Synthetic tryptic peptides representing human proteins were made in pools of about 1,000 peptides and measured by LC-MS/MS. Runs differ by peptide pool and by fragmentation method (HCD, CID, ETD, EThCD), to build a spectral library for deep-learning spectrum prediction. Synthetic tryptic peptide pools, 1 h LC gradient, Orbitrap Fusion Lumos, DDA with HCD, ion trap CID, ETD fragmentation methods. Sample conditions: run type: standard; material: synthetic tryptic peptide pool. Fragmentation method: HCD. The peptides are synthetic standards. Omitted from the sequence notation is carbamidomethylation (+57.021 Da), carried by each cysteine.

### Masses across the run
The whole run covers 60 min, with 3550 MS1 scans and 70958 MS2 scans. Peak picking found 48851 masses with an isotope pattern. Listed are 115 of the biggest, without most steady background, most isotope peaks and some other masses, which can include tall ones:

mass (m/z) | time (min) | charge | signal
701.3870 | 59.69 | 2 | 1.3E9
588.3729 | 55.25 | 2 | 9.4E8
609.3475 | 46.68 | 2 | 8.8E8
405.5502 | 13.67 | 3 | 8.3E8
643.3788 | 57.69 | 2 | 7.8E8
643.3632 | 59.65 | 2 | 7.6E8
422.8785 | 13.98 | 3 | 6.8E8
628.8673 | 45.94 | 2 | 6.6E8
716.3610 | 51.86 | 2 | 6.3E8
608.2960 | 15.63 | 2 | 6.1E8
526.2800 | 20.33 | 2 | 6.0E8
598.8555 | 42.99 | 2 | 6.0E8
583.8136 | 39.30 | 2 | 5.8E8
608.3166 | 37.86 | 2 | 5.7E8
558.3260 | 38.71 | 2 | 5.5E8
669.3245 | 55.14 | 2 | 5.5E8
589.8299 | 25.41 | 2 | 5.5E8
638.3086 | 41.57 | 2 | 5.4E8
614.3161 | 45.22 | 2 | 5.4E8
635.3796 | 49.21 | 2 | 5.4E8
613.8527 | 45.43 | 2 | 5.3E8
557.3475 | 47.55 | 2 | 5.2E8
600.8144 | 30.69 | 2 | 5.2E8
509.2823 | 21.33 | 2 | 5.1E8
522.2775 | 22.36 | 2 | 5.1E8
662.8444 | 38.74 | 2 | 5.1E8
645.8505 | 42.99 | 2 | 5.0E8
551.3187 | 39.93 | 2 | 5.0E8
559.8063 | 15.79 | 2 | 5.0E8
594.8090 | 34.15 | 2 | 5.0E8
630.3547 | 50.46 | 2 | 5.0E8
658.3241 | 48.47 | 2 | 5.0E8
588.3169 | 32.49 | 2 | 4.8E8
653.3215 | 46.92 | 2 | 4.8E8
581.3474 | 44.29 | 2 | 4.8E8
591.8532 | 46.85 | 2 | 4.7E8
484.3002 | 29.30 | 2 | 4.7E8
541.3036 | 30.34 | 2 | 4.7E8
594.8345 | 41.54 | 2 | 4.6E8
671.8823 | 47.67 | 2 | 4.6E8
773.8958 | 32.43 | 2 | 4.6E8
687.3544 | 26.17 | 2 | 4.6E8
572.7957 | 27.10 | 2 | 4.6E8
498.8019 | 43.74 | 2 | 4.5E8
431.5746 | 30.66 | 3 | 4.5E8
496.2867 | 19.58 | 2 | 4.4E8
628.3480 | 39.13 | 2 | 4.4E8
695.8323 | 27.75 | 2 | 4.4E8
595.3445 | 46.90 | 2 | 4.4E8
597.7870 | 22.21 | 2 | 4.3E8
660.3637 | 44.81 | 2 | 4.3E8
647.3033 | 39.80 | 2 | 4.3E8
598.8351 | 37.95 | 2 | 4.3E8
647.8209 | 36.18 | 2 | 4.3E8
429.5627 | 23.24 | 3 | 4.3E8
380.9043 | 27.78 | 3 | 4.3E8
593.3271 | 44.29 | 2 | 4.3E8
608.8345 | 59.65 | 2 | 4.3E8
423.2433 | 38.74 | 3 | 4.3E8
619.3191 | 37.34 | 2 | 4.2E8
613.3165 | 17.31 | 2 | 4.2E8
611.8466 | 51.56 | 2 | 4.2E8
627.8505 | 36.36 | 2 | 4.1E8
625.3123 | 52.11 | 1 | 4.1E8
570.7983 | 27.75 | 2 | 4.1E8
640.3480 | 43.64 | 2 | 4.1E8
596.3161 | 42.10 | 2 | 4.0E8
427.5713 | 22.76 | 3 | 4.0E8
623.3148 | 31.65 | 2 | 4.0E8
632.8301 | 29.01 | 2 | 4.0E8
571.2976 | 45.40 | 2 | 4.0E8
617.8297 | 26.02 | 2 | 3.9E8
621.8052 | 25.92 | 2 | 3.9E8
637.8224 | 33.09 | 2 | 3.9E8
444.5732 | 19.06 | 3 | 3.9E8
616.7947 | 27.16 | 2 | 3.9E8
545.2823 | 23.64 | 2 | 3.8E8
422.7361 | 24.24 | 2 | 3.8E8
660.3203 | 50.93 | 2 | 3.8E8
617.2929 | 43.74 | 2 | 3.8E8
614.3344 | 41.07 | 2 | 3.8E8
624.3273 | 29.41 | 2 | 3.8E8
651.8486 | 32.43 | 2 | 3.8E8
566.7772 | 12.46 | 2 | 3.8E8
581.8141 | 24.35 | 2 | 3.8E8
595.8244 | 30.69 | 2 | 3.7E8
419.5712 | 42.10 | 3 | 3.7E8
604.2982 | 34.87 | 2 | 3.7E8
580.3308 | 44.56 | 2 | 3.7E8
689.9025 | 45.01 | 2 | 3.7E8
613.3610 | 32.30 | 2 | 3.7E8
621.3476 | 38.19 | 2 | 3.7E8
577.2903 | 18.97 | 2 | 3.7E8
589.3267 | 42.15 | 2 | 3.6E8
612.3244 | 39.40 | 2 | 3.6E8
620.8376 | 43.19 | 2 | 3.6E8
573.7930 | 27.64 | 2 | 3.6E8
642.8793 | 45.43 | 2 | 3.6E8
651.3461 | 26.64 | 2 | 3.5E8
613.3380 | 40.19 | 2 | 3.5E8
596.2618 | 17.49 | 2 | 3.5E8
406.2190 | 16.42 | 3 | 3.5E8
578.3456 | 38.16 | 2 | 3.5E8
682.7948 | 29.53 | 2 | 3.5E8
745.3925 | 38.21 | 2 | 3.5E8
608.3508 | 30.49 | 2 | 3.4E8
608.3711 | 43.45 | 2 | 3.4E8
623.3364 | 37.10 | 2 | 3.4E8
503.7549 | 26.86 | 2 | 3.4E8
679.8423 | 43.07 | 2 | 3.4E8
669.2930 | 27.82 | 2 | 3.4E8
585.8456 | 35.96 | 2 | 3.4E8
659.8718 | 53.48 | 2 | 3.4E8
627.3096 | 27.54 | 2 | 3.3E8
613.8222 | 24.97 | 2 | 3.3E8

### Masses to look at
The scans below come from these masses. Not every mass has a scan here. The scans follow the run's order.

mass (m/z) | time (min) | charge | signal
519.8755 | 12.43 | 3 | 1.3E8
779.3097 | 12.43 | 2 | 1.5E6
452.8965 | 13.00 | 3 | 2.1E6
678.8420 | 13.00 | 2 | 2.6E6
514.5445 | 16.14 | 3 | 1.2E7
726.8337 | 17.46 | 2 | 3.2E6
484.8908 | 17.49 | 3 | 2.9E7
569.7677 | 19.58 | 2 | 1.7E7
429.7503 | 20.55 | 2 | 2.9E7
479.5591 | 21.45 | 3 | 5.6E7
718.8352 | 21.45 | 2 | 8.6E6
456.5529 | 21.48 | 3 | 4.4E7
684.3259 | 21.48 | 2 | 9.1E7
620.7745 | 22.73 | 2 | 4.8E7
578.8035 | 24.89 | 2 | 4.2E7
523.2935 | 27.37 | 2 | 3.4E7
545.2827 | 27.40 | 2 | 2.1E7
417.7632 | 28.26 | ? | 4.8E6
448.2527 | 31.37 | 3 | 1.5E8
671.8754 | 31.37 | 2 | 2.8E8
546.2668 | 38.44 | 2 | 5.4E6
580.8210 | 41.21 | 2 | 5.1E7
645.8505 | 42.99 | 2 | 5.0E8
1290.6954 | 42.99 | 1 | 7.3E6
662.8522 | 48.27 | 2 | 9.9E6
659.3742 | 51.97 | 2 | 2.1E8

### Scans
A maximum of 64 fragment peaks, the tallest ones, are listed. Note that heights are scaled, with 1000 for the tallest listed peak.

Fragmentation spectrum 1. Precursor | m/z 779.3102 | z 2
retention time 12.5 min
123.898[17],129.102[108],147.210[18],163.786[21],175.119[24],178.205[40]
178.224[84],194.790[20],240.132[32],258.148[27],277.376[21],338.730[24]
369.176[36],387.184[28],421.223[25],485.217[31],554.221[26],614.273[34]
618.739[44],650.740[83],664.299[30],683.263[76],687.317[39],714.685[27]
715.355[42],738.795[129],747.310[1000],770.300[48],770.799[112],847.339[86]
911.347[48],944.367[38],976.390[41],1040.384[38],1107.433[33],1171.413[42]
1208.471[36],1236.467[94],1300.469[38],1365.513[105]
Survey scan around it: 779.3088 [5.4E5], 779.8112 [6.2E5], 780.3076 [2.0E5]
Plausible peptides:
1. KEEMECHEYM[Oxidation]R 99%
Labelled peaks: 175.119 y1+; 240.132 b2-H2O+; 258.148 b2+; 369.176 b3-H2O+; 387.184 b3+; 421.223 y3-CH4SO+; 485.217 y3+; 614.273 y4+; 618.739 b9++; 650.740 y9++; 683.263 b10-H2O++; 687.317 y5-CH4SO+; 747.310 p-CH4SO++; 770.300 p-H2O++; 770.799 p-NH3++; 847.339 y6-CH4SO+; 911.347 y6+; 944.367 b7+; 976.390 y7-CH4SO+; 1040.384 y7+; 1107.433 y8-CH4SO+; 1171.413 y8+; 1208.471 a9+; 1236.467 b9+; 1300.469 y9+; 1365.513 b10-H2O+

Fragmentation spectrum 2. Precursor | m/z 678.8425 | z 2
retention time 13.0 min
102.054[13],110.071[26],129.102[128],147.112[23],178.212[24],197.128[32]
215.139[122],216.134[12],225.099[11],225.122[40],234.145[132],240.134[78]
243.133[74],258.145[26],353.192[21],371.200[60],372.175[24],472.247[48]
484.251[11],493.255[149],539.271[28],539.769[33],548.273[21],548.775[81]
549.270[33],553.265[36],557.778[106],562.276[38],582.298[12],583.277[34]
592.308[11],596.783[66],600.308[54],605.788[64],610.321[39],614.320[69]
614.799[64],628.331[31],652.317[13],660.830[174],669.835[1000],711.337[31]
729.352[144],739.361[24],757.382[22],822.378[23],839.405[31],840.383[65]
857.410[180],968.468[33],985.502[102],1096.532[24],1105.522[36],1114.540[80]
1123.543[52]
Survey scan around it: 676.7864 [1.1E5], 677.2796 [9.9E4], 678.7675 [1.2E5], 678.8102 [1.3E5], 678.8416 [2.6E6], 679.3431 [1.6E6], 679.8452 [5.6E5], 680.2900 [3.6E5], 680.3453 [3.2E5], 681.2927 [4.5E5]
Plausible peptides:
1. ELEKQEQTHSK 99%
Labelled peaks: 102.054 a1+; 110.071 Imm-H; 129.102 y1-H2O+; 147.112 y1+; 215.139 a2+; 216.134 y2-H2O+; 225.099 internal HS; 225.122 b2-H2O+; 234.145 y2+; 240.134 internal EK-H2O; 243.133 b2+; 258.145 internal EK; 353.192 y3-H2O+; 371.200 y3+; 372.175 b3+; 472.247 y4+; 484.251 y8-H2O++; 493.255 y8++; 548.775 y9-H2O++; 549.270 y9-NH3++; 553.265 b9-H2O++; 557.778 y9++; 562.276 b9++; 582.298 y5-H2O+; 583.277 y5-NH3+; 596.783 b10-H2O++; 600.308 y5+; 605.788 b10++; 610.321 b5-H2O+; 614.320 y10++; 628.331 b5+; 669.835 p-H2O++; 711.337 y6-H2O+; 729.352 y6+; 739.361 b6-H2O+; 757.382 b6+; 839.405 y7-H2O+; 840.383 y7-NH3+; 857.410 y7+; 968.468 b8-H2O+; 985.502 y8+; 1096.532 y9-H2O+; 1105.522 b9-H2O+; 1114.540 y9+; 1123.543 b9+

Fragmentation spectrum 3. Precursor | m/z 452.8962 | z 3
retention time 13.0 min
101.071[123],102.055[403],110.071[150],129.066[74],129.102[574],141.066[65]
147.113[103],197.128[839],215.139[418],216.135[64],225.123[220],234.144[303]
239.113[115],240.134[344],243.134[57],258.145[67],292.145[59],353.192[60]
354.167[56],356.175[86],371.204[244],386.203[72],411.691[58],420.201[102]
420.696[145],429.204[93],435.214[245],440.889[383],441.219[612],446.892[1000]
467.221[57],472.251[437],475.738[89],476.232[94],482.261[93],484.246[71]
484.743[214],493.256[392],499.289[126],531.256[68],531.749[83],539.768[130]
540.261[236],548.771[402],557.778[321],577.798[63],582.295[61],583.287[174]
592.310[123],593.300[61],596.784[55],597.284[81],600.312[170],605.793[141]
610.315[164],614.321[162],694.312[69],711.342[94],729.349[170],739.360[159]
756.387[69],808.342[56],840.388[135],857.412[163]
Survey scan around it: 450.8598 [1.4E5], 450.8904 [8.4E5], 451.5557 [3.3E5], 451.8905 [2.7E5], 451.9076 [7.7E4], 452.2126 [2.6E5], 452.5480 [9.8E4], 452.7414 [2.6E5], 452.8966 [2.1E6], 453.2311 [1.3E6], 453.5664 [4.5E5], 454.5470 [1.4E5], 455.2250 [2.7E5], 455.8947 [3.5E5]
Same neutral mass as scan 2, at another charge and at about the same time. The peaks in common include scan 2's y3+, y4+, y5+, y6+, y7+, y8++, y9++ and y10++.
Plausible peptides:
1. ELEKQEQTHSK 99%
Labelled peaks: 101.071 Imm-Q; 102.055 a1+; 110.071 Imm-H; 129.102 y1-H2O+; 147.113 y1+; 215.139 a2+; 216.135 y2-H2O+; 225.123 b2-H2O+; 234.144 y2+; 239.113 internal TH; 240.134 internal EK-H2O; 243.134 b2+; 258.145 internal EK; 292.145 y5-NH3++; 353.192 y3-H2O+; 354.167 b3-H2O+; 356.175 y6-H2O++; 371.204 y3+; 386.203 internal EKQ; 420.201 y7-H2O++; 420.696 y7-NH3++; 446.892 p-H2O+++; 472.251 y4+; 482.261 b4-H2O+; 484.246 y8-H2O++; 484.743 b8-H2O++; 493.256 y8++; 499.289 internal LEKQ; 548.771 y9-H2O++; 557.778 y9++; 582.295 y5-H2O+; 583.287 y5-NH3+; 596.784 b10-H2O++; 597.284 b10-H2O++ isotope; 600.312 y5+; 605.793 b10++; 610.315 b5-H2O+; 614.321 y10++; 711.342 y6-H2O+; 729.349 y6+; 739.360 b6-H2O+; 840.388 y7-NH3+; 857.412 y7+

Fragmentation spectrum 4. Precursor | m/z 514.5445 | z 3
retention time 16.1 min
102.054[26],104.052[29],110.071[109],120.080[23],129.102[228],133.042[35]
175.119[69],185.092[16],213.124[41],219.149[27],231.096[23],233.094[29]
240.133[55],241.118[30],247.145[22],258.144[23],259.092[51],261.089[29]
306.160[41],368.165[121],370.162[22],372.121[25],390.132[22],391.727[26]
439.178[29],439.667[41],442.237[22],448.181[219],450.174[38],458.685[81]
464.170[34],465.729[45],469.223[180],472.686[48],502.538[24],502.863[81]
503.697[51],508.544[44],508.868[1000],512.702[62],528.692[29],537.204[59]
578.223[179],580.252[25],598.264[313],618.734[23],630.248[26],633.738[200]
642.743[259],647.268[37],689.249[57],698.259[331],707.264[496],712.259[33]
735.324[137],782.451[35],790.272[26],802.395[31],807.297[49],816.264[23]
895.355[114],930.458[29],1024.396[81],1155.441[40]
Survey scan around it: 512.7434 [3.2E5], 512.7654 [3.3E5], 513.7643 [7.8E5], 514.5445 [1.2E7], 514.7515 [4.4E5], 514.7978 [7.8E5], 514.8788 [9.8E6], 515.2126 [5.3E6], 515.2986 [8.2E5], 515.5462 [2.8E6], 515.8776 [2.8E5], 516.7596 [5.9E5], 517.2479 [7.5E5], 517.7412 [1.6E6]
Relative to scan 1, the neutral mass is about 15.99 Da lighter. Shared peaks include scan 1's b2+, b9++ and y1+. Moved by the same mass: that scan's y3+ to 469.223, y4+ to 598.264, y6+ to 895.355, y7+ to 1024.396, y8+ to 1155.441.
Plausible peptides:
1. KEEMECHEYMR 99%
Labelled peaks: 102.054 Imm-E; 104.052 Imm-M; 110.071 Imm-H; 133.042 Imm-C(cam); 175.119 y1+; 185.092 b3-H2O++; 231.096 internal EE-CO; 233.094 internal EM-CO; 240.133 b2-H2O+; 241.118 b2-NH3+; 258.144 b2+; 259.092 internal EE; 261.089 internal EM; 306.160 y2+; 368.165 y5++; 370.162 b3-NH3+; 372.121 internal EEM-H2O; 390.132 internal EEM; 439.178 y6-H2O++; 439.667 y6-NH3++; 448.181 y6++; 464.170 b7-NH3++; 469.223 y3+; 472.686 b7++; 503.697 y7-H2O++; 508.544 p-H2O+++; 508.868 p-NH3+++; 512.702 y7++; 528.692 b8-NH3++; 537.204 b8++; 578.223 y8++; 580.252 y4-H2O+; 598.264 y4+; 618.734 b9++; 630.248 b5-NH3+; 633.738 y9-H2O++; 642.743 y9++; 647.268 b5+; 698.259 y10-H2O++; 707.264 y10++; 735.324 y5+; 790.272 b6-NH3+; 807.297 b6+; 895.355 y6+; 1024.396 y7+; 1155.441 y8+

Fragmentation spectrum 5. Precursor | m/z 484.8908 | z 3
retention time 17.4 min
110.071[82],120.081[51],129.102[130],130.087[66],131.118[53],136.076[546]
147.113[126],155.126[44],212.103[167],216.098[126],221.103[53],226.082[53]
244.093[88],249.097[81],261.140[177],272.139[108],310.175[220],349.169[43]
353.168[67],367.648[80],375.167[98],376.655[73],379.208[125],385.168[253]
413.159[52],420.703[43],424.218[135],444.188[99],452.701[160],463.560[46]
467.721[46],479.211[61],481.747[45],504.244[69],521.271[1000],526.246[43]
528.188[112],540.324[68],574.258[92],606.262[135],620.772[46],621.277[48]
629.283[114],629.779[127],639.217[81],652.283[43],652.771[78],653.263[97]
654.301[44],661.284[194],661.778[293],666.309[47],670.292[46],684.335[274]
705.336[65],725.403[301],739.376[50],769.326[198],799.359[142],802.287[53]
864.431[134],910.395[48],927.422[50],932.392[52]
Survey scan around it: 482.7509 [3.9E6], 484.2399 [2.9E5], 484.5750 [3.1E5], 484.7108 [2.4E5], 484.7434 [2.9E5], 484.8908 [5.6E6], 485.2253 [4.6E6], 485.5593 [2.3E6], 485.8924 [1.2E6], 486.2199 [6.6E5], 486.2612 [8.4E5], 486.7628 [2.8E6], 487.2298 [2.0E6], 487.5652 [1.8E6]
Plausible peptides:
1. LQHM[Oxidation]QDYPNYK 99%
Labelled peaks: 110.071 Imm-H; 129.102 y1-H2O+; 130.087 y1-NH3+; 136.076 Imm-Y; 147.113 y1+; 212.103 internal PN; 216.098 internal QD-CO; 244.093 internal QD; 261.140 y4++; 310.175 y2+; 375.167 internal YPN; 376.655 b6-NH3++; 379.208 b3+; 385.168 b6++; 413.159 internal QHM[Oxidation]; 424.218 y3+; 463.560 p-CH4SO+++; 479.211 p-NH3+++; 504.244 y4-NH3+; 521.271 y4+; 526.246 b4+; 528.188 internal HM[Oxidation]QD; 574.258 y9-CH4SO++; 606.262 y9++; 654.301 b5+; 661.284 y10-H2O++; 661.778 y10-NH3++; 670.292 y10++; 684.335 y5+; 705.336 b6-CH4SO+; 769.326 b6+; 799.359 y6+; 910.395 y7-NH3+; 927.422 y7+; 932.392 b7+

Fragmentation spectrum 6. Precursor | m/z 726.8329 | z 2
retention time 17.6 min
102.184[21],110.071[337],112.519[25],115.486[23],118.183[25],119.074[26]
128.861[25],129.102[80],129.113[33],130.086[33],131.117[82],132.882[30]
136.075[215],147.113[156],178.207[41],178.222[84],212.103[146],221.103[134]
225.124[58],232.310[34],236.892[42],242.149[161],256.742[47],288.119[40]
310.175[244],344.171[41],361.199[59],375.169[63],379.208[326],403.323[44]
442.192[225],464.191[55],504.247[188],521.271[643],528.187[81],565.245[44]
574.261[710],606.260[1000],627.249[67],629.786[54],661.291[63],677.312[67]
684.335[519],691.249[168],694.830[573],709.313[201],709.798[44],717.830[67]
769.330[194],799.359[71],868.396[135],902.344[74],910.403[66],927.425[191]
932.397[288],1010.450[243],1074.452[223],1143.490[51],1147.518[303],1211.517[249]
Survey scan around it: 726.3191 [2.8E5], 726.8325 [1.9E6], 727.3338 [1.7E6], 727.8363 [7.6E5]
The same neutral mass as scan 5, in a different charge state and at about the same time. Shared peaks include that scan's b7+, y1+, y2+, y4+, y5+, y6+, y7+ and y9++.
Plausible peptides:
1. LQHM[Oxidation]QDYPNYK 99%
Labelled peaks: 110.071 Imm-H; 129.102 y1-H2O+; 130.086 y1-NH3+; 136.075 Imm-Y; 147.113 y1+; 212.103 internal PN; 225.124 b2-NH3+; 242.149 b2+; 310.175 y2+; 361.199 b3-H2O+; 375.169 internal YPN; 379.208 b3+; 504.247 y4-NH3+; 521.271 y4+; 528.187 internal HM[Oxidation]QD; 574.261 y9-CH4SO++; 606.260 y9++; 661.291 y10-H2O++; 684.335 y5+; 694.830 p-CH4SO++; 717.830 p-H2O++; 769.330 b6+; 799.359 y6+; 868.396 b7-CH4SO+; 910.403 y7-NH3+; 927.425 y7+; 932.397 b7+; 1010.450 y8-CH4SO+; 1074.452 y8+; 1143.490 b9+; 1147.518 y9-CH4SO+; 1211.517 y9+

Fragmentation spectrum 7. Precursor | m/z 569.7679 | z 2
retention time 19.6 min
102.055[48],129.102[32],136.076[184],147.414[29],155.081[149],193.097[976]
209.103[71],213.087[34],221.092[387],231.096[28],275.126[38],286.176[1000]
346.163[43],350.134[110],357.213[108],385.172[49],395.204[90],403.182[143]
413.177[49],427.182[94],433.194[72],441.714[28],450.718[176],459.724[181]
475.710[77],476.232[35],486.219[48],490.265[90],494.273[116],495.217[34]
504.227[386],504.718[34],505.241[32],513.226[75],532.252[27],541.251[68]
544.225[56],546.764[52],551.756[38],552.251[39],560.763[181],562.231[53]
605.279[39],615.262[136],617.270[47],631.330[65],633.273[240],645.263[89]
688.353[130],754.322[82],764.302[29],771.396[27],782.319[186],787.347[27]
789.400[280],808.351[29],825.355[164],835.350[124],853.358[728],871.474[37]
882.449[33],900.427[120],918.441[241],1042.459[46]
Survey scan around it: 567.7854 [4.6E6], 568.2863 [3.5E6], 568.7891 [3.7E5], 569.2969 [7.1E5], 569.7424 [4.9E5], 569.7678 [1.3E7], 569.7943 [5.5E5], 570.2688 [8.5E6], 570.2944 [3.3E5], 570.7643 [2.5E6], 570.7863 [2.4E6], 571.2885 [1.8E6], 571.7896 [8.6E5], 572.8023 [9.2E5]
Plausible peptides:
1. GYETGHHAPGL 99%
Labelled peaks: 102.055 Imm-E; 136.076 Imm-Y; 155.081 internal PG; 193.097 a2+; 209.103 internal HA; 213.087 internal ET-H2O; 221.092 b2+; 231.096 internal ET; 275.126 internal HH; 286.176 y3+; 346.163 internal HHA; 350.134 b3+; 357.213 y4+; 395.204 y8++; 403.182 internal GHHA; 427.182 b8++; 433.194 internal TGHH; 450.718 y9-H2O++; 459.724 y9++; 475.710 b9++; 494.273 y5+; 495.217 b10-H2O++; 532.252 y10-H2O++; 541.251 y10++; 560.763 p-H2O++; 617.270 a6+; 631.330 y6+; 645.263 b6+; 688.353 y7+; 754.322 a7+; 771.396 y8-H2O+; 782.319 b7+; 789.400 y8+; 825.355 a8+; 835.350 b8-H2O+; 853.358 b8+; 900.427 y9-H2O+; 918.441 y9+

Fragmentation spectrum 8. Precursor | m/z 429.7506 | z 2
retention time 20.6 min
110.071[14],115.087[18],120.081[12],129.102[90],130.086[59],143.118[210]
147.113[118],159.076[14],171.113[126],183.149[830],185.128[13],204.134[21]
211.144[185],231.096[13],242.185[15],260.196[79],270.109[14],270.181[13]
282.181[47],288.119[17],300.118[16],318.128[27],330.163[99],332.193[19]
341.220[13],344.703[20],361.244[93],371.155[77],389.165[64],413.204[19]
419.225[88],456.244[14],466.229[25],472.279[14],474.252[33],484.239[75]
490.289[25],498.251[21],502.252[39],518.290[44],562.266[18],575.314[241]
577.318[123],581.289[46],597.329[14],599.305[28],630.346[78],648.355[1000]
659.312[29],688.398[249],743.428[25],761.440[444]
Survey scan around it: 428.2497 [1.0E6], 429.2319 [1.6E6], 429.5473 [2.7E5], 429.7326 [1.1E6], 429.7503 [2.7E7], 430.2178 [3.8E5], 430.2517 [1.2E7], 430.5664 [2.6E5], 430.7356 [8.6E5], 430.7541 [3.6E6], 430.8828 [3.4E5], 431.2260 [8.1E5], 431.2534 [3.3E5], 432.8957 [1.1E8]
Plausible peptides:
1. PIASETLK 99%
Labelled peaks: 129.102 y1-H2O+; 130.086 y1-NH3+; 147.113 y1+; 159.076 internal AS; 183.149 a2+; 185.128 internal IA; 211.144 b2+; 231.096 internal ET; 242.185 y2-H2O+; 260.196 y2+; 270.109 internal ASE-H2O; 282.181 b3+; 288.119 internal ASE; 300.118 internal SET-H2O; 318.128 internal SET; 361.244 y3+; 389.165 internal ASET; 472.279 y4-H2O+; 490.289 y4+; 498.251 b5+; 577.318 y5+; 581.289 b6-H2O+; 599.305 b6+; 630.346 y6-H2O+; 648.355 y6+; 743.428 y7-H2O+; 761.440 y7+

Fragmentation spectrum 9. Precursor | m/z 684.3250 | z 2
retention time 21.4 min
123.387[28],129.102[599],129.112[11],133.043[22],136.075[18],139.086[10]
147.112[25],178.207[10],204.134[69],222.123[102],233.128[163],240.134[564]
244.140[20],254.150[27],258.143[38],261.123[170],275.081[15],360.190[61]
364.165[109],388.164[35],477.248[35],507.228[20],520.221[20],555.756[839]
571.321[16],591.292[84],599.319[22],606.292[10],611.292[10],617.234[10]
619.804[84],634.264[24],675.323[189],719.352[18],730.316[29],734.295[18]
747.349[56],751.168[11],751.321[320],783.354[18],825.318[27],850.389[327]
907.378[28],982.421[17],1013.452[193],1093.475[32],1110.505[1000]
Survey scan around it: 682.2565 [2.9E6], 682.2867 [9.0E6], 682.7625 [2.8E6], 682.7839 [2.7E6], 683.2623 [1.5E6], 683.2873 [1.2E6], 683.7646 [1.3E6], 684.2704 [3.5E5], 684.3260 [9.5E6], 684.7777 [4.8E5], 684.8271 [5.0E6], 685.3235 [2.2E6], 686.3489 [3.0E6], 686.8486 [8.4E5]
Plausible peptides:
1. EKPYVCNLCGK 95%
2. EKPYVCNICGK 5%
Leucine and isoleucine cannot be told apart here.
Labelled peaks, assuming the first: 129.102 y1-H2O+; 133.043 Imm-C(cam); 136.075 Imm-Y; 147.112 y1+; 204.134 y2+; 233.128 internal PY-CO; 240.134 b2-H2O+; 258.143 b2+; 261.123 internal PY; 275.081 internal CN; 360.190 internal PYV; 364.165 y3+; 388.164 internal CNL; 477.248 y4+; 507.228 y8++; 520.221 internal PYVC; 555.756 y9++; 591.292 y5+; 599.319 b5-H2O+; 619.804 y10++; 634.264 internal PYVCN; 675.323 p-H2O++; 734.295 y6-NH3+; 747.349 internal PYVCNL; 751.321 y6+; 850.389 y7+; 1013.452 y8+; 1093.475 y9-NH3+; 1110.505 y9+

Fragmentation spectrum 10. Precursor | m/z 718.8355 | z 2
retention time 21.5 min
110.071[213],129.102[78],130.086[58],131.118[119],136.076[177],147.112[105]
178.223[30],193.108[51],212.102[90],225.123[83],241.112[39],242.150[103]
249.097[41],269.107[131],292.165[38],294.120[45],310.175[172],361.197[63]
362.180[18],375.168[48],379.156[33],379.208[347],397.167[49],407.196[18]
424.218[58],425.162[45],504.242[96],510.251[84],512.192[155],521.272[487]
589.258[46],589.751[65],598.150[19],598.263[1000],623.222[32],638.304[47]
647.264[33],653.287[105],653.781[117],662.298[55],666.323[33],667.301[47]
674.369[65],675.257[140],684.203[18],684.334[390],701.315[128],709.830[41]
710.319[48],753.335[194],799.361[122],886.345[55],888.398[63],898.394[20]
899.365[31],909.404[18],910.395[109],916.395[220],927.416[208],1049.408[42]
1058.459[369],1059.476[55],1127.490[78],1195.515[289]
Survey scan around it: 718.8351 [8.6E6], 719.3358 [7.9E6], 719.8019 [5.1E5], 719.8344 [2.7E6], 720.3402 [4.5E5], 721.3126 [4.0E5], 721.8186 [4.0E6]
Against scan 5, the neutral mass is about 15.99 Da lighter. Recurring here: scan 5's b3+, y1+, y2+, y3+, y4+, y5+, y6+ and y7+. Moved by the same mass, divided by the ion's charge: that scan's b4+ to 510.251, b5+ to 638.304, b6+ to 753.335, b7+ to 916.395, y9++ to 598.263.
Plausible peptides:
1. LQHMQDYPNYK 99%
Labelled peaks: 110.071 Imm-H; 129.102 y1-H2O+; 130.086 y1-NH3+; 136.076 Imm-Y; 147.112 y1+; 212.102 internal PN; 225.123 b2-NH3+; 241.112 internal HM-CO; 242.150 b2+; 269.107 internal HM; 292.165 y2-H2O+; 310.175 y2+; 361.197 b3-H2O+; 362.180 b3-NH3+; 375.168 internal YPN; 379.208 b3+; 397.167 internal QHM; 407.196 y3-NH3+; 424.218 y3+; 504.242 y4-NH3+; 510.251 b4+; 512.192 internal HMQD; 521.272 y4+; 589.258 y9-H2O++; 589.751 y9-NH3++; 598.263 y9++; 638.304 b5+; 653.287 y10-H2O++; 653.781 y10-NH3++; 667.301 y5-NH3+; 684.334 y5+; 709.830 p-H2O++; 710.319 p-NH3++; 753.335 b6+; 799.361 y6+; 888.398 a7+; 898.394 b7-H2O+; 899.365 b7-NH3+; 909.404 y7-H2O+; 910.395 y7-NH3+; 916.395 b7+; 927.416 y7+; 1058.459 y8+; 1059.476 y8+ isotope; 1127.490 b9+; 1195.515 y9+

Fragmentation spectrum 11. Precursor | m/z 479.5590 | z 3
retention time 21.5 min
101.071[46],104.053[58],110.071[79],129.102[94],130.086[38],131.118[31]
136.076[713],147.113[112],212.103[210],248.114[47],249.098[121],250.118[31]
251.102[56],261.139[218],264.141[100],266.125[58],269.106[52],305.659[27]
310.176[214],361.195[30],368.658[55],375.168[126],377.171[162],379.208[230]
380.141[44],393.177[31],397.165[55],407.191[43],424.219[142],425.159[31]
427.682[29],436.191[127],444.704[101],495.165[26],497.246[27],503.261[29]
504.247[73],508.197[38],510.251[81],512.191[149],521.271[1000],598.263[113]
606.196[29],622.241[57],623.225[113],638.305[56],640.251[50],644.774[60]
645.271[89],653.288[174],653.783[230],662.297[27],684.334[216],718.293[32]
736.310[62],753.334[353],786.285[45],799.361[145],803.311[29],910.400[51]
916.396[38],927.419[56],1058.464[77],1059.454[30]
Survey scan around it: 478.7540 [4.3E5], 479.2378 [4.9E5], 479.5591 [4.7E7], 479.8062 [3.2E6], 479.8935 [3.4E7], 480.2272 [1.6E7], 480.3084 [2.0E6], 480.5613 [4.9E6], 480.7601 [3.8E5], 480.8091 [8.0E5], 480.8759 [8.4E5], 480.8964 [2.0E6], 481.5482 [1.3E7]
Same neutral mass as scan 10, in a different charge state and at about the same time. Recurring here: that scan's y2+, y3+, y4+, y5+, y6+, y7+, y8+ and y9++.
Plausible peptides:
1. LQHMQDYPNYK 99%
Labelled peaks: 101.071 Imm-Q; 104.053 Imm-M; 110.071 Imm-H; 129.102 y1-H2O+; 130.086 y1-NH3+; 136.076 Imm-Y; 147.113 y1+; 212.103 internal PN; 261.139 y4++; 266.125 internal QH; 269.106 internal HM; 310.176 y2+; 361.195 b3-H2O+; 368.658 b6-NH3++; 375.168 internal YPN; 377.171 b6++; 379.208 b3+; 397.165 internal QHM; 407.191 y3-NH3+; 424.219 y3+; 503.261 y4-H2O+; 504.247 y4-NH3+; 510.251 b4+; 512.191 internal HMQD; 521.271 y4+; 598.263 y9++; 638.305 b5+; 653.288 y10-H2O++; 653.783 y10-NH3++; 662.297 y10++; 684.334 y5+; 736.310 b6-NH3+; 753.334 b6+; 799.361 y6+; 910.400 y7-NH3+; 916.396 b7+; 927.419 y7+; 1058.464 y8+; 1059.454 y8+ isotope

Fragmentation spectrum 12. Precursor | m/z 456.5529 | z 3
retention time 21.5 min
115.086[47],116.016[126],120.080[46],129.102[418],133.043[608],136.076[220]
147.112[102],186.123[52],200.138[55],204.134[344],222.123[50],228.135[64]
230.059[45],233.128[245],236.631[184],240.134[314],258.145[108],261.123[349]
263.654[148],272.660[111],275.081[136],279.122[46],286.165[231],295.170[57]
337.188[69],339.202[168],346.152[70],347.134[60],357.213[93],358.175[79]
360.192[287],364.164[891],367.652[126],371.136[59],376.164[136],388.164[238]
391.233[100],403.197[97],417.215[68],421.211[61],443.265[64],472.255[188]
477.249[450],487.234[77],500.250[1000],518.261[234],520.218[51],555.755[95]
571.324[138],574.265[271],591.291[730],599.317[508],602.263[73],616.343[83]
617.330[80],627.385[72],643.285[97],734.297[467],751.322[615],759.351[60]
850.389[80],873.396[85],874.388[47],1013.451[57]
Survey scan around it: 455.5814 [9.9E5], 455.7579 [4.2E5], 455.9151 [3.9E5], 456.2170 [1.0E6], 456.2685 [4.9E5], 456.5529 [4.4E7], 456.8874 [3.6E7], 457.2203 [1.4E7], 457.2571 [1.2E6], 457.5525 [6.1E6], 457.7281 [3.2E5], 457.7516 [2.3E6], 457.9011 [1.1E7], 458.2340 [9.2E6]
The same neutral mass as scan 9, at another charge and at about the same time. The peaks in common include that scan's y2+, y3+, y4+, y5+, y6+, y7+, y8+ and y9++.
Plausible peptides:
1. EKPYVCNLCGK 95%
2. EKPYVCNICGK 5%
Leucine and isoleucine cannot be told apart here.
Labelled peaks, assuming the first: 129.102 y1-H2O+; 133.043 Imm-C(cam); 136.076 Imm-Y; 147.112 y1+; 186.123 y2-H2O+; 200.138 internal NL-CO; 204.134 y2+; 228.135 internal NL; 233.128 internal PY-CO; 240.134 b2-H2O+; 258.145 b2+; 261.123 internal PY; 275.081 internal CN; 337.188 b3-H2O+; 346.152 y3-H2O+; 347.134 y3-NH3+; 360.192 internal PYV; 364.164 y3+; 367.652 y6-NH3++; 376.164 y6++; 388.164 internal CNL; 477.249 y4+; 487.234 internal VCNL; 500.250 b4-H2O+; 518.261 b4+; 520.218 internal PYVC; 555.755 y9++; 574.265 y5-NH3+; 591.291 y5+; 599.317 b5-H2O+; 602.263 b10-H2O++; 617.330 b5+; 734.297 y6-NH3+; 751.322 y6+; 759.351 b6-H2O+; 850.389 y7+; 873.396 b7-H2O+; 874.388 b7-H2O+ isotope; 1013.451 y8+

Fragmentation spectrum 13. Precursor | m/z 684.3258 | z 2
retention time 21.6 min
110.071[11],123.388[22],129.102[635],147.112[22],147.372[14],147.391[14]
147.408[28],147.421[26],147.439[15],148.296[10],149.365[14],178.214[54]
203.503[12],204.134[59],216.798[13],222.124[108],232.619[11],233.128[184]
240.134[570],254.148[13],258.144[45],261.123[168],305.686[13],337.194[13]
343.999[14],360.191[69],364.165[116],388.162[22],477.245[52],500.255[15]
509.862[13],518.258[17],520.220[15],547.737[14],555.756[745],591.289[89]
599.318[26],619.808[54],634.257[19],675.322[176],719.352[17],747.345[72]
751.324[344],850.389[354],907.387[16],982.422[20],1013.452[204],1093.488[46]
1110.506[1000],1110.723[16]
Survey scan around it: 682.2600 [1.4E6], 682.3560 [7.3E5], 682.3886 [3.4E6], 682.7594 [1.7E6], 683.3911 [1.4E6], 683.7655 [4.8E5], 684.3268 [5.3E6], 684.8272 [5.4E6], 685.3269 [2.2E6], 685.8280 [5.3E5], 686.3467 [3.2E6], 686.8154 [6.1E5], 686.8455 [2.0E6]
Same neutral mass as scan 12, at another charge and at about the same time. Shared peaks include that scan's y2+, y3+, y4+, y5+, y6+, y7+, y8+ and y9++.
Plausible peptides:
1. EKPYVCNLCGK 95%
2. EKPYVCNICGK 5%
Leucine and isoleucine cannot be told apart here.
Labelled peaks, assuming the first: 129.102 y1-H2O+; 147.112 y1+; 204.134 y2+; 233.128 internal PY-CO; 240.134 b2-H2O+; 258.144 b2+; 261.123 internal PY; 360.191 internal PYV; 364.165 y3+; 388.162 internal CNL; 477.245 y4+; 518.258 b4+; 520.220 internal PYVC; 555.756 y9++; 591.289 y5+; 599.318 b5-H2O+; 619.808 y10++; 634.257 internal PYVCN; 675.322 p-H2O++; 747.345 internal PYVCNL; 751.324 y6+; 850.389 y7+; 1013.452 y8+; 1093.488 y9-NH3+; 1110.506 y9+

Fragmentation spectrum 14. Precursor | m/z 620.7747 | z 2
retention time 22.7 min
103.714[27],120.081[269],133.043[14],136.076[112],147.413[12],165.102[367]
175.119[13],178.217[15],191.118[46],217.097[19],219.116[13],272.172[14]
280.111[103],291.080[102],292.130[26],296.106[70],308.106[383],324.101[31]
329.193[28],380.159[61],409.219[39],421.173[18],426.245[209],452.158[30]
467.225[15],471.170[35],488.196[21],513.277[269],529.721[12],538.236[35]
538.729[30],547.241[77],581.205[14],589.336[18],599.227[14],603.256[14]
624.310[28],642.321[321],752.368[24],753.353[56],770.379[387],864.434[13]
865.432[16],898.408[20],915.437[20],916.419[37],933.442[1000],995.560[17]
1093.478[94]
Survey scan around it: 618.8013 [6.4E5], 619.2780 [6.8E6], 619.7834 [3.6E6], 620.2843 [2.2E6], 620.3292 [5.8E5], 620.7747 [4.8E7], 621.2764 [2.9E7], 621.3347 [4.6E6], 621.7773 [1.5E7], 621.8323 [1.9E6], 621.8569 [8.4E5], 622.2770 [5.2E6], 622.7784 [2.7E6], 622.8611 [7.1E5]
Plausible peptides:
1. FCYQESPGPR 99%
Labelled peaks: 120.081 Imm-F; 133.043 Imm-C(cam); 136.076 Imm-Y; 175.119 y1+; 272.172 y2+; 280.111 a2+; 292.130 internal YQ; 296.106 internal CY-CO; 308.106 b2+; 324.101 internal CY; 329.193 y3+; 409.219 y4-NH3+; 421.173 internal YQE; 426.245 y4+; 452.158 internal CYQ; 467.225 y8++; 471.170 b3+; 513.277 y5+; 538.236 y9-H2O++; 538.729 y9-NH3++; 547.241 y9++; 581.205 internal CYQE; 599.227 b4+; 624.310 y6-H2O+; 642.321 y6+; 752.368 y7-H2O+; 753.353 y7-NH3+; 770.379 y7+; 915.437 y8-H2O+; 916.419 y8-NH3+; 933.442 y8+; 1093.478 y9+

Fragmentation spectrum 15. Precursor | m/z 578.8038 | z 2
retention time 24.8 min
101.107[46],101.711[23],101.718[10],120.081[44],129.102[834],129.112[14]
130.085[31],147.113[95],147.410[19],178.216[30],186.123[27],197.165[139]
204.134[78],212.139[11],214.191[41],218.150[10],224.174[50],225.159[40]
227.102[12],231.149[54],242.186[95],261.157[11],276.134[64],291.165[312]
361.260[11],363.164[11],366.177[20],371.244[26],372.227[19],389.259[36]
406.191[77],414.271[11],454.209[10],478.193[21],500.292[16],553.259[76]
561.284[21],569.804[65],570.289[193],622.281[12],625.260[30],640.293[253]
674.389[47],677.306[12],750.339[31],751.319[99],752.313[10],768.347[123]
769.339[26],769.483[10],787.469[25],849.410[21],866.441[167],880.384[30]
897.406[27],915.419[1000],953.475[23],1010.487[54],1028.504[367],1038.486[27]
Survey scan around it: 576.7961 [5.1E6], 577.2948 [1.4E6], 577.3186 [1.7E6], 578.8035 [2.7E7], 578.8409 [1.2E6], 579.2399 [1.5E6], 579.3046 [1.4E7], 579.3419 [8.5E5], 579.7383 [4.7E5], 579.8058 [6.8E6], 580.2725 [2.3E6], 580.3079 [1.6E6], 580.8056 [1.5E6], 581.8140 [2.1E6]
Plausible peptides:
1. KIFQSFDSGK 99%
Labelled peaks: 101.107 a1+; 120.081 Imm-F; 129.102 y1-H2O+; 130.085 y1-NH3+; 147.113 y1+; 186.123 y2-H2O+; 204.134 y2+; 214.191 a2+; 224.174 b2-H2O+; 225.159 b2-NH3+; 242.186 b2+; 261.157 internal IF; 276.134 internal FQ; 291.165 y3+; 361.260 a3+; 363.164 internal FQS; 371.244 b3-H2O+; 372.227 b3-NH3+; 389.259 b3+; 406.191 y4+; 478.193 internal QSFD; 500.292 b4-NH3+; 553.259 y5+; 569.804 p-H2O++; 570.289 p-NH3++; 622.281 y6-H2O+; 640.293 y6+; 750.339 y7-H2O+; 751.319 y7-NH3+; 752.313 y7-NH3+ isotope; 768.347 y7+; 769.339 y7+ isotope; 849.410 b7-NH3+; 866.441 b7+; 897.406 y8-H2O+; 915.419 y8+; 953.475 b8+; 1010.487 b9+; 1028.504 y9+

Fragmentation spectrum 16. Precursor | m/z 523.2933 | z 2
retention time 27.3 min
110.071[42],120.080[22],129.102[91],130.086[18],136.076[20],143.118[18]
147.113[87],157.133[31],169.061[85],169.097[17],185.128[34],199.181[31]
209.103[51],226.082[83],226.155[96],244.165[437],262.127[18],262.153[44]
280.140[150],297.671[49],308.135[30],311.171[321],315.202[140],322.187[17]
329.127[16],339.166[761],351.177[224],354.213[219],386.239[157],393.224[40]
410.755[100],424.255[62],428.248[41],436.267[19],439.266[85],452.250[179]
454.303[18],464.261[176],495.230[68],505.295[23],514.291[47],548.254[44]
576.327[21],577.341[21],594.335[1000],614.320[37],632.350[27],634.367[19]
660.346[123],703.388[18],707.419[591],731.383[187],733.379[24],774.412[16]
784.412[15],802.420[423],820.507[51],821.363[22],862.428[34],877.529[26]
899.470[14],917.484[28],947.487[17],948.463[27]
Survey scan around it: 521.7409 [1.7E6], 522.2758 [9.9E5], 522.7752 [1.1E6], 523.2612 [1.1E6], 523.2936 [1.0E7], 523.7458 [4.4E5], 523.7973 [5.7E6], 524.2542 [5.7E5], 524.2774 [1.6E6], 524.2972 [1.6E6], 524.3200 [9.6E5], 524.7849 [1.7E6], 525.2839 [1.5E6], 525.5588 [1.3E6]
Plausible peptides:
1. QGEARFLPK 85%
Labelled peaks: 120.080 Imm-F; 129.102 y1-H2O+; 130.086 y1-NH3+; 147.113 y1+; 169.061 b2-NH3+; 226.155 y2-H2O+; 244.165 y2+; 514.291 p-H2O++; 784.412 b7-H2O+; 802.420 b7+; 899.470 b8+

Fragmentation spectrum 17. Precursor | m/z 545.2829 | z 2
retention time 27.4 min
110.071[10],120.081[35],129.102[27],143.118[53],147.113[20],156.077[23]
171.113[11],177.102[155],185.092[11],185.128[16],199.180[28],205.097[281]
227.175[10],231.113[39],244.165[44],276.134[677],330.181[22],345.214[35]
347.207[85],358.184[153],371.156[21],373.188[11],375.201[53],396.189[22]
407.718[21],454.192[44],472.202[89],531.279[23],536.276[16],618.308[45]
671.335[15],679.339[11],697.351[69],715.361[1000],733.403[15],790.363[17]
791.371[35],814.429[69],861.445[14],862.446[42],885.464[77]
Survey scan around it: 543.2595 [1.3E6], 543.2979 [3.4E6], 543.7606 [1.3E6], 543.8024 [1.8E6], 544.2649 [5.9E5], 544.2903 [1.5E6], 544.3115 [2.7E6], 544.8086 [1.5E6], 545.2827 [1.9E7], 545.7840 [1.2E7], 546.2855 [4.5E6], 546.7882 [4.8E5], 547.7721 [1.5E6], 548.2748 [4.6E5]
Plausible peptides:
1. GFAVPSGETPK 99%
Labelled peaks: 120.081 Imm-F; 129.102 y1-H2O+; 143.118 internal AV-CO; 147.113 y1+; 171.113 internal AV; 177.102 a2+; 185.092 internal PS; 205.097 b2+; 244.165 y2+; 276.134 b3+; 345.214 y3+; 347.207 a4+; 358.184 y7++; 371.156 internal PSGE; 375.201 b4+; 407.718 y8++; 472.202 internal PSGET; 531.279 y5+; 536.276 p-H2O++; 618.308 y6+; 697.351 y7-H2O+; 715.361 y7+; 814.429 y8+; 885.464 y9+

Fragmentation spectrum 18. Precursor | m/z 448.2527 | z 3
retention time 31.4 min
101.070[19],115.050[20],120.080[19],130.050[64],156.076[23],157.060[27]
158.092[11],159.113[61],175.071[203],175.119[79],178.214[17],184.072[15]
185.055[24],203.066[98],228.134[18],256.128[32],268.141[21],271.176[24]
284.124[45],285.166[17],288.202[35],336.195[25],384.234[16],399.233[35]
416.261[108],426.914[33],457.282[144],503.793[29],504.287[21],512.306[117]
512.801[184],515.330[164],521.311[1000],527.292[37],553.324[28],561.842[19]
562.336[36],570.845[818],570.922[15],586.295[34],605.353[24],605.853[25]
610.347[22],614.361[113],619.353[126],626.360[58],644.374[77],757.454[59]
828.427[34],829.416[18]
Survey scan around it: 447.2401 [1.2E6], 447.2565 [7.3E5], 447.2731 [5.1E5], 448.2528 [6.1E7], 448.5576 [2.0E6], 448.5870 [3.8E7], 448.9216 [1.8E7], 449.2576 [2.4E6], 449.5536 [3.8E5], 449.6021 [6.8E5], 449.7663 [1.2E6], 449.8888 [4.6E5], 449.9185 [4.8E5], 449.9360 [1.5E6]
Plausible peptides:
1. DSVQRLEVQLR 99%
Labelled peaks: 101.070 Imm-Q; 158.092 y1-NH3+; 175.071 a2+; 175.119 y1+; 185.055 b2-H2O+; 203.066 b2+; 228.134 internal VQ; 271.176 y2-NH3+; 284.124 b3-H2O+; 285.166 internal QR; 288.202 y2+; 384.234 internal VQR; 399.233 y3-NH3+; 416.261 y3+; 457.282 y7++; 512.306 y8-H2O++; 512.801 y8-NH3++; 515.330 y4+; 521.311 y8++; 527.292 internal QRLE; 561.842 y9-H2O++; 562.336 y9-NH3++; 570.845 y9++; 586.295 b5+; 605.353 y10-H2O++; 605.853 y10-NH3++; 614.361 y10++; 626.360 y5-H2O+; 644.374 y5+; 757.454 y6+; 828.427 b7+; 829.416 b7+ isotope

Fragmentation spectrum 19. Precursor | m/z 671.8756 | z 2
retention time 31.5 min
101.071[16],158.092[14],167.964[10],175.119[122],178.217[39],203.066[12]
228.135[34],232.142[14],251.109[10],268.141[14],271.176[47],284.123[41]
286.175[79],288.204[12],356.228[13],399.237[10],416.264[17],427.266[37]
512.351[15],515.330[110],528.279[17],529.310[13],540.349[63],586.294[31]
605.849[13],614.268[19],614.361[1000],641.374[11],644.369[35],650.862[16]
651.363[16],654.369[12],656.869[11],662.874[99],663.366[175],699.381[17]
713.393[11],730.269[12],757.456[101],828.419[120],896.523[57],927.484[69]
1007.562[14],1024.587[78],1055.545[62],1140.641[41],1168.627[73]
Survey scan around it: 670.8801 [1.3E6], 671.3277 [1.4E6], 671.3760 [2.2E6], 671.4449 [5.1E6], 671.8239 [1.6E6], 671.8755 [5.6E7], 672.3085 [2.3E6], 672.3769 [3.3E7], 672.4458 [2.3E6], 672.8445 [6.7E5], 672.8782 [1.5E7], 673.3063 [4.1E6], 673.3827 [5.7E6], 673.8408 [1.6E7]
The same neutral mass as scan 18, in a different charge state and at about the same time. Shared peaks include scan 18's b7+, y1+, y2+, y3+, y4+, y5+, y6+ and y10++.
Plausible peptides:
1. DSVQRLEVQLR 99%
Labelled peaks: 101.071 Imm-Q; 158.092 y1-NH3+; 175.119 y1+; 203.066 b2+; 228.135 internal VQ; 271.176 y2-NH3+; 284.123 b3-H2O+; 288.204 y2+; 399.237 y3-NH3+; 416.264 y3+; 515.330 y4+; 528.279 b9++; 586.294 b5+; 605.849 y10-NH3++; 614.361 y10++; 644.369 y5+; 662.874 p-H2O++; 663.366 p-NH3++; 699.381 b6+; 757.456 y6+; 828.419 b7+; 896.523 y7-NH3+; 927.484 b8+; 1024.587 y8-NH3+; 1055.545 b9+; 1140.641 a10+; 1168.627 b10+

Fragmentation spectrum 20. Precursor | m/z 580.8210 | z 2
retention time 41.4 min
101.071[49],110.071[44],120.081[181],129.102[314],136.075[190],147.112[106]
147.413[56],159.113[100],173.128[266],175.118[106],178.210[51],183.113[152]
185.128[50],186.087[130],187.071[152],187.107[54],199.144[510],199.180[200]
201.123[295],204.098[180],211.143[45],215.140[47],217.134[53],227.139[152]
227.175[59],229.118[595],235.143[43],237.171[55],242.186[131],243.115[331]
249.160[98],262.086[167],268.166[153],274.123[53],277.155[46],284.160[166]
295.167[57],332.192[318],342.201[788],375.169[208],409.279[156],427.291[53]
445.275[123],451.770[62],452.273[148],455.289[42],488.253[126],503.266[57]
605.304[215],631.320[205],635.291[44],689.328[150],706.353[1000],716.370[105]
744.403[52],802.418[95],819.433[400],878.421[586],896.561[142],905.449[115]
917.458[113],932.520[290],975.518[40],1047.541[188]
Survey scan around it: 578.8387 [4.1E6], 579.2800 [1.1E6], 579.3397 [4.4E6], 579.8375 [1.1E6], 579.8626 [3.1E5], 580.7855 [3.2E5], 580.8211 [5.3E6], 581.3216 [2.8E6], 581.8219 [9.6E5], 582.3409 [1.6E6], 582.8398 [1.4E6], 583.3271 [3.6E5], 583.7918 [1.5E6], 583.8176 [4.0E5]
Plausible peptides:
1. LDLITCLKQG 99%
Labelled peaks: 101.071 Imm-Q; 186.087 y2-H2O+; 187.071 y2-NH3+; 199.180 internal LI-CO; 201.123 a2+; 204.098 y2+; 215.140 internal IT; 227.175 internal LI; 229.118 b2+; 242.186 internal LK; 262.086 internal TC; 274.123 internal CL; 332.192 y3+; 342.201 b3+; 375.169 internal ITC; 427.291 a4+; 445.275 y4+; 455.289 b4+; 488.253 internal LITC; 503.266 internal TCLK; 605.304 y5+; 689.328 y6-NH3+; 706.353 y6+; 716.370 b6+; 802.418 y7-NH3+; 819.433 y7+; 932.520 y8+; 1047.541 y9+

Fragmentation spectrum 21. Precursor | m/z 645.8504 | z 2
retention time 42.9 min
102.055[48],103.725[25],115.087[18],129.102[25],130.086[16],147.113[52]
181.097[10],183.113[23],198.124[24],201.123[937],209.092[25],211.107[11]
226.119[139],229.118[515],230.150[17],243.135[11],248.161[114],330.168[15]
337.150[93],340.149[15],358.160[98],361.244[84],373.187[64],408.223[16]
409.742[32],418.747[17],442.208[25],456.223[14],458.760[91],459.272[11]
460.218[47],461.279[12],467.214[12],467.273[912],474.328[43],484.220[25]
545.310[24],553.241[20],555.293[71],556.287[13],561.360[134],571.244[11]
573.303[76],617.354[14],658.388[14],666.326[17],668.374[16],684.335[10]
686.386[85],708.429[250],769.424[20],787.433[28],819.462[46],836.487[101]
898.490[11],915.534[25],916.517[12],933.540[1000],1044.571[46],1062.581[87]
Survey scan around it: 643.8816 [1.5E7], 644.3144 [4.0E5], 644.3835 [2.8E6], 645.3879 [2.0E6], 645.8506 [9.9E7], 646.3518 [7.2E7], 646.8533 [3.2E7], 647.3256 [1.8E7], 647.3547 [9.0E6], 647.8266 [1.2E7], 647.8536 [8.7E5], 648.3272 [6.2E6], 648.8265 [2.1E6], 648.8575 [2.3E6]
Plausible peptides:
1. DLEPQFSIITK 99%
Labelled peaks: 102.055 Imm-E; 129.102 y1-H2O+; 130.086 y1-NH3+; 147.113 y1+; 198.124 internal PQ-CO; 201.123 a2+; 211.107 b2-H2O+; 226.119 internal PQ; 229.118 b2+; 230.150 y2-H2O+; 243.135 internal LE; 248.161 y2+; 330.168 a3+; 340.149 b3-H2O+; 358.160 b3+; 361.244 y3+; 373.187 internal PQF; 409.742 y7-H2O++; 418.747 y7++; 458.760 y8-NH3++; 460.218 internal PQFS; 461.279 internal FSII; 467.273 y8++; 474.328 y4+; 561.360 y5+; 573.303 internal PQFSI; 686.386 internal PQFSII; 708.429 y6+; 819.462 y7-NH3+; 836.487 y7+; 915.534 y8-H2O+; 916.517 y8-NH3+; 933.540 y8+; 1044.571 y9-H2O+; 1062.581 y9+

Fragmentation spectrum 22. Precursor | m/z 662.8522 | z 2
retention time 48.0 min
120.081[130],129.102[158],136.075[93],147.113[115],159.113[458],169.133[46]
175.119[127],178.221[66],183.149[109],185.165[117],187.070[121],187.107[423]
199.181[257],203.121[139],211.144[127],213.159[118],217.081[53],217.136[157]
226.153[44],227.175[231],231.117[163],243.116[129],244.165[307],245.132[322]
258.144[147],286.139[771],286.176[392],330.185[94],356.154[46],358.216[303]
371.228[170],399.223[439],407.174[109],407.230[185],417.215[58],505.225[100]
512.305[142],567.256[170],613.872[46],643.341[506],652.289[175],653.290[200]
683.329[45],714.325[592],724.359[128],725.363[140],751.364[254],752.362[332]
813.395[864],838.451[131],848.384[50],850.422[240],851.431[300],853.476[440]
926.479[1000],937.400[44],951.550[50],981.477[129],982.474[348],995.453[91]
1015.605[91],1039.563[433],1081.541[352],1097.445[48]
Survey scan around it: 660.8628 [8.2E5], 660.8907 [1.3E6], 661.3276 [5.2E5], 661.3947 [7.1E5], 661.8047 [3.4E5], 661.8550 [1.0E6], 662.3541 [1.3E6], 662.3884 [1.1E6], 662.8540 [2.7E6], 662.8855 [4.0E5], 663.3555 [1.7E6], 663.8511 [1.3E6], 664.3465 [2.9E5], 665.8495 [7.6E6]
Plausible peptides:
1. ADVILVFCYPK 99%
Labelled peaks: 120.081 Imm-F; 129.102 y1-H2O+; 136.075 Imm-Y; 147.113 y1+; 185.165 internal VI-CO; 187.070 b2+; 199.181 internal IL-CO; 213.159 internal VI; 226.153 y2-H2O+; 227.175 internal IL; 244.165 y2+; 258.144 a3+; 286.139 b3+; 371.228 a4+; 399.223 b4+; 407.174 internal VFC; 407.230 y3+; 512.305 b5+; 567.256 y4+; 714.325 y5+; 813.395 y6+; 926.479 y7+; 1039.563 y8+; 1081.541 b9+

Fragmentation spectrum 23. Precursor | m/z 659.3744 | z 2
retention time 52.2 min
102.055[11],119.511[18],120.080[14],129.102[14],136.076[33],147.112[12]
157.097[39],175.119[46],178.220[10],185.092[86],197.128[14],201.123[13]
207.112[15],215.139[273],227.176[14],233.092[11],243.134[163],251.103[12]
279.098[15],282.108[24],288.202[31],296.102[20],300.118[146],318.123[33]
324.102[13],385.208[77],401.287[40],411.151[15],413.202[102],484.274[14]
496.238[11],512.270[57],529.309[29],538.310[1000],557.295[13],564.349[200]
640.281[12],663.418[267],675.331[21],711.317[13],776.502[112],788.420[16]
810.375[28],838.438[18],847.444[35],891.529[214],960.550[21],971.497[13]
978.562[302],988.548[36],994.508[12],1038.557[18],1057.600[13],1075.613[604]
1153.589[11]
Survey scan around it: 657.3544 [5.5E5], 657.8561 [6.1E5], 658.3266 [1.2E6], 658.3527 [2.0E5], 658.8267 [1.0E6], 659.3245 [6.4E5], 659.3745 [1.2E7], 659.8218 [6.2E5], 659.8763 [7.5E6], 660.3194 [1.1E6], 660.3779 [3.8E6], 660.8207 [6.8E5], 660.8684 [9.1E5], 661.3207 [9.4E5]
Plausible peptides:
1. LEPSDIVYLIR 99%
Labelled peaks: 102.055 Imm-E; 136.076 Imm-Y; 157.097 internal PS-CO; 175.119 y1+; 185.092 internal PS; 215.139 a2+; 227.176 internal LI; 243.134 b2+; 282.108 internal PSD-H2O; 288.202 y2+; 300.118 internal PSD; 401.287 y3+; 413.202 internal PSDI; 512.270 internal PSDIV; 529.309 y9-H2O++; 538.310 y9++; 564.349 y4+; 663.418 y5+; 675.331 internal PSDIVY; 776.502 y6+; 891.529 y7+; 960.550 y8-H2O+; 978.562 y8+; 1057.600 y9-H2O+; 1075.613 y9+

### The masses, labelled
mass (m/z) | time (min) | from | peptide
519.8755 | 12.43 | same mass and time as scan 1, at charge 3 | KEEMECHEYM[Oxidation]R
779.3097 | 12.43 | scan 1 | KEEMECHEYM[Oxidation]R
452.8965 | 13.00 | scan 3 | ELEKQEQTHSK
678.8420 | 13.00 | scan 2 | ELEKQEQTHSK
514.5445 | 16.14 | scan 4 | KEEMECHEYMR
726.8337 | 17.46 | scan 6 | LQHM[Oxidation]QDYPNYK
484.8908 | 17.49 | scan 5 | LQHM[Oxidation]QDYPNYK
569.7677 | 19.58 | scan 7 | GYETGHHAPGL
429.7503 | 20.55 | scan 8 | PIASETLK
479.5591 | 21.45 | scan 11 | LQHMQDYPNYK
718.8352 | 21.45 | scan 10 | LQHMQDYPNYK
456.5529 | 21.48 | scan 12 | EKPYVCNLCGK
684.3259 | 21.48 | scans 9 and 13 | EKPYVCNLCGK
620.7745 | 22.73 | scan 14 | FCYQESPGPR
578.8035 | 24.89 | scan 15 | KIFQSFDSGK
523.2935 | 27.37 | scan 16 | QGEARFLPK
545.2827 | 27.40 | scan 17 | GFAVPSGETPK
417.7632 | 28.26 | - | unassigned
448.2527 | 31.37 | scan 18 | DSVQRLEVQLR
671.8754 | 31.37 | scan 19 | DSVQRLEVQLR
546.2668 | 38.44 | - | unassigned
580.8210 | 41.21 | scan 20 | LDLITCLKQG
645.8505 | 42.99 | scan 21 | DLEPQFSIITK
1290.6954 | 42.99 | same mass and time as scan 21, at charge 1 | DLEPQFSIITK
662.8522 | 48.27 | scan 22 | ADVILVFCYPK
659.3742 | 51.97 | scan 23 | LEPSDIVYLIR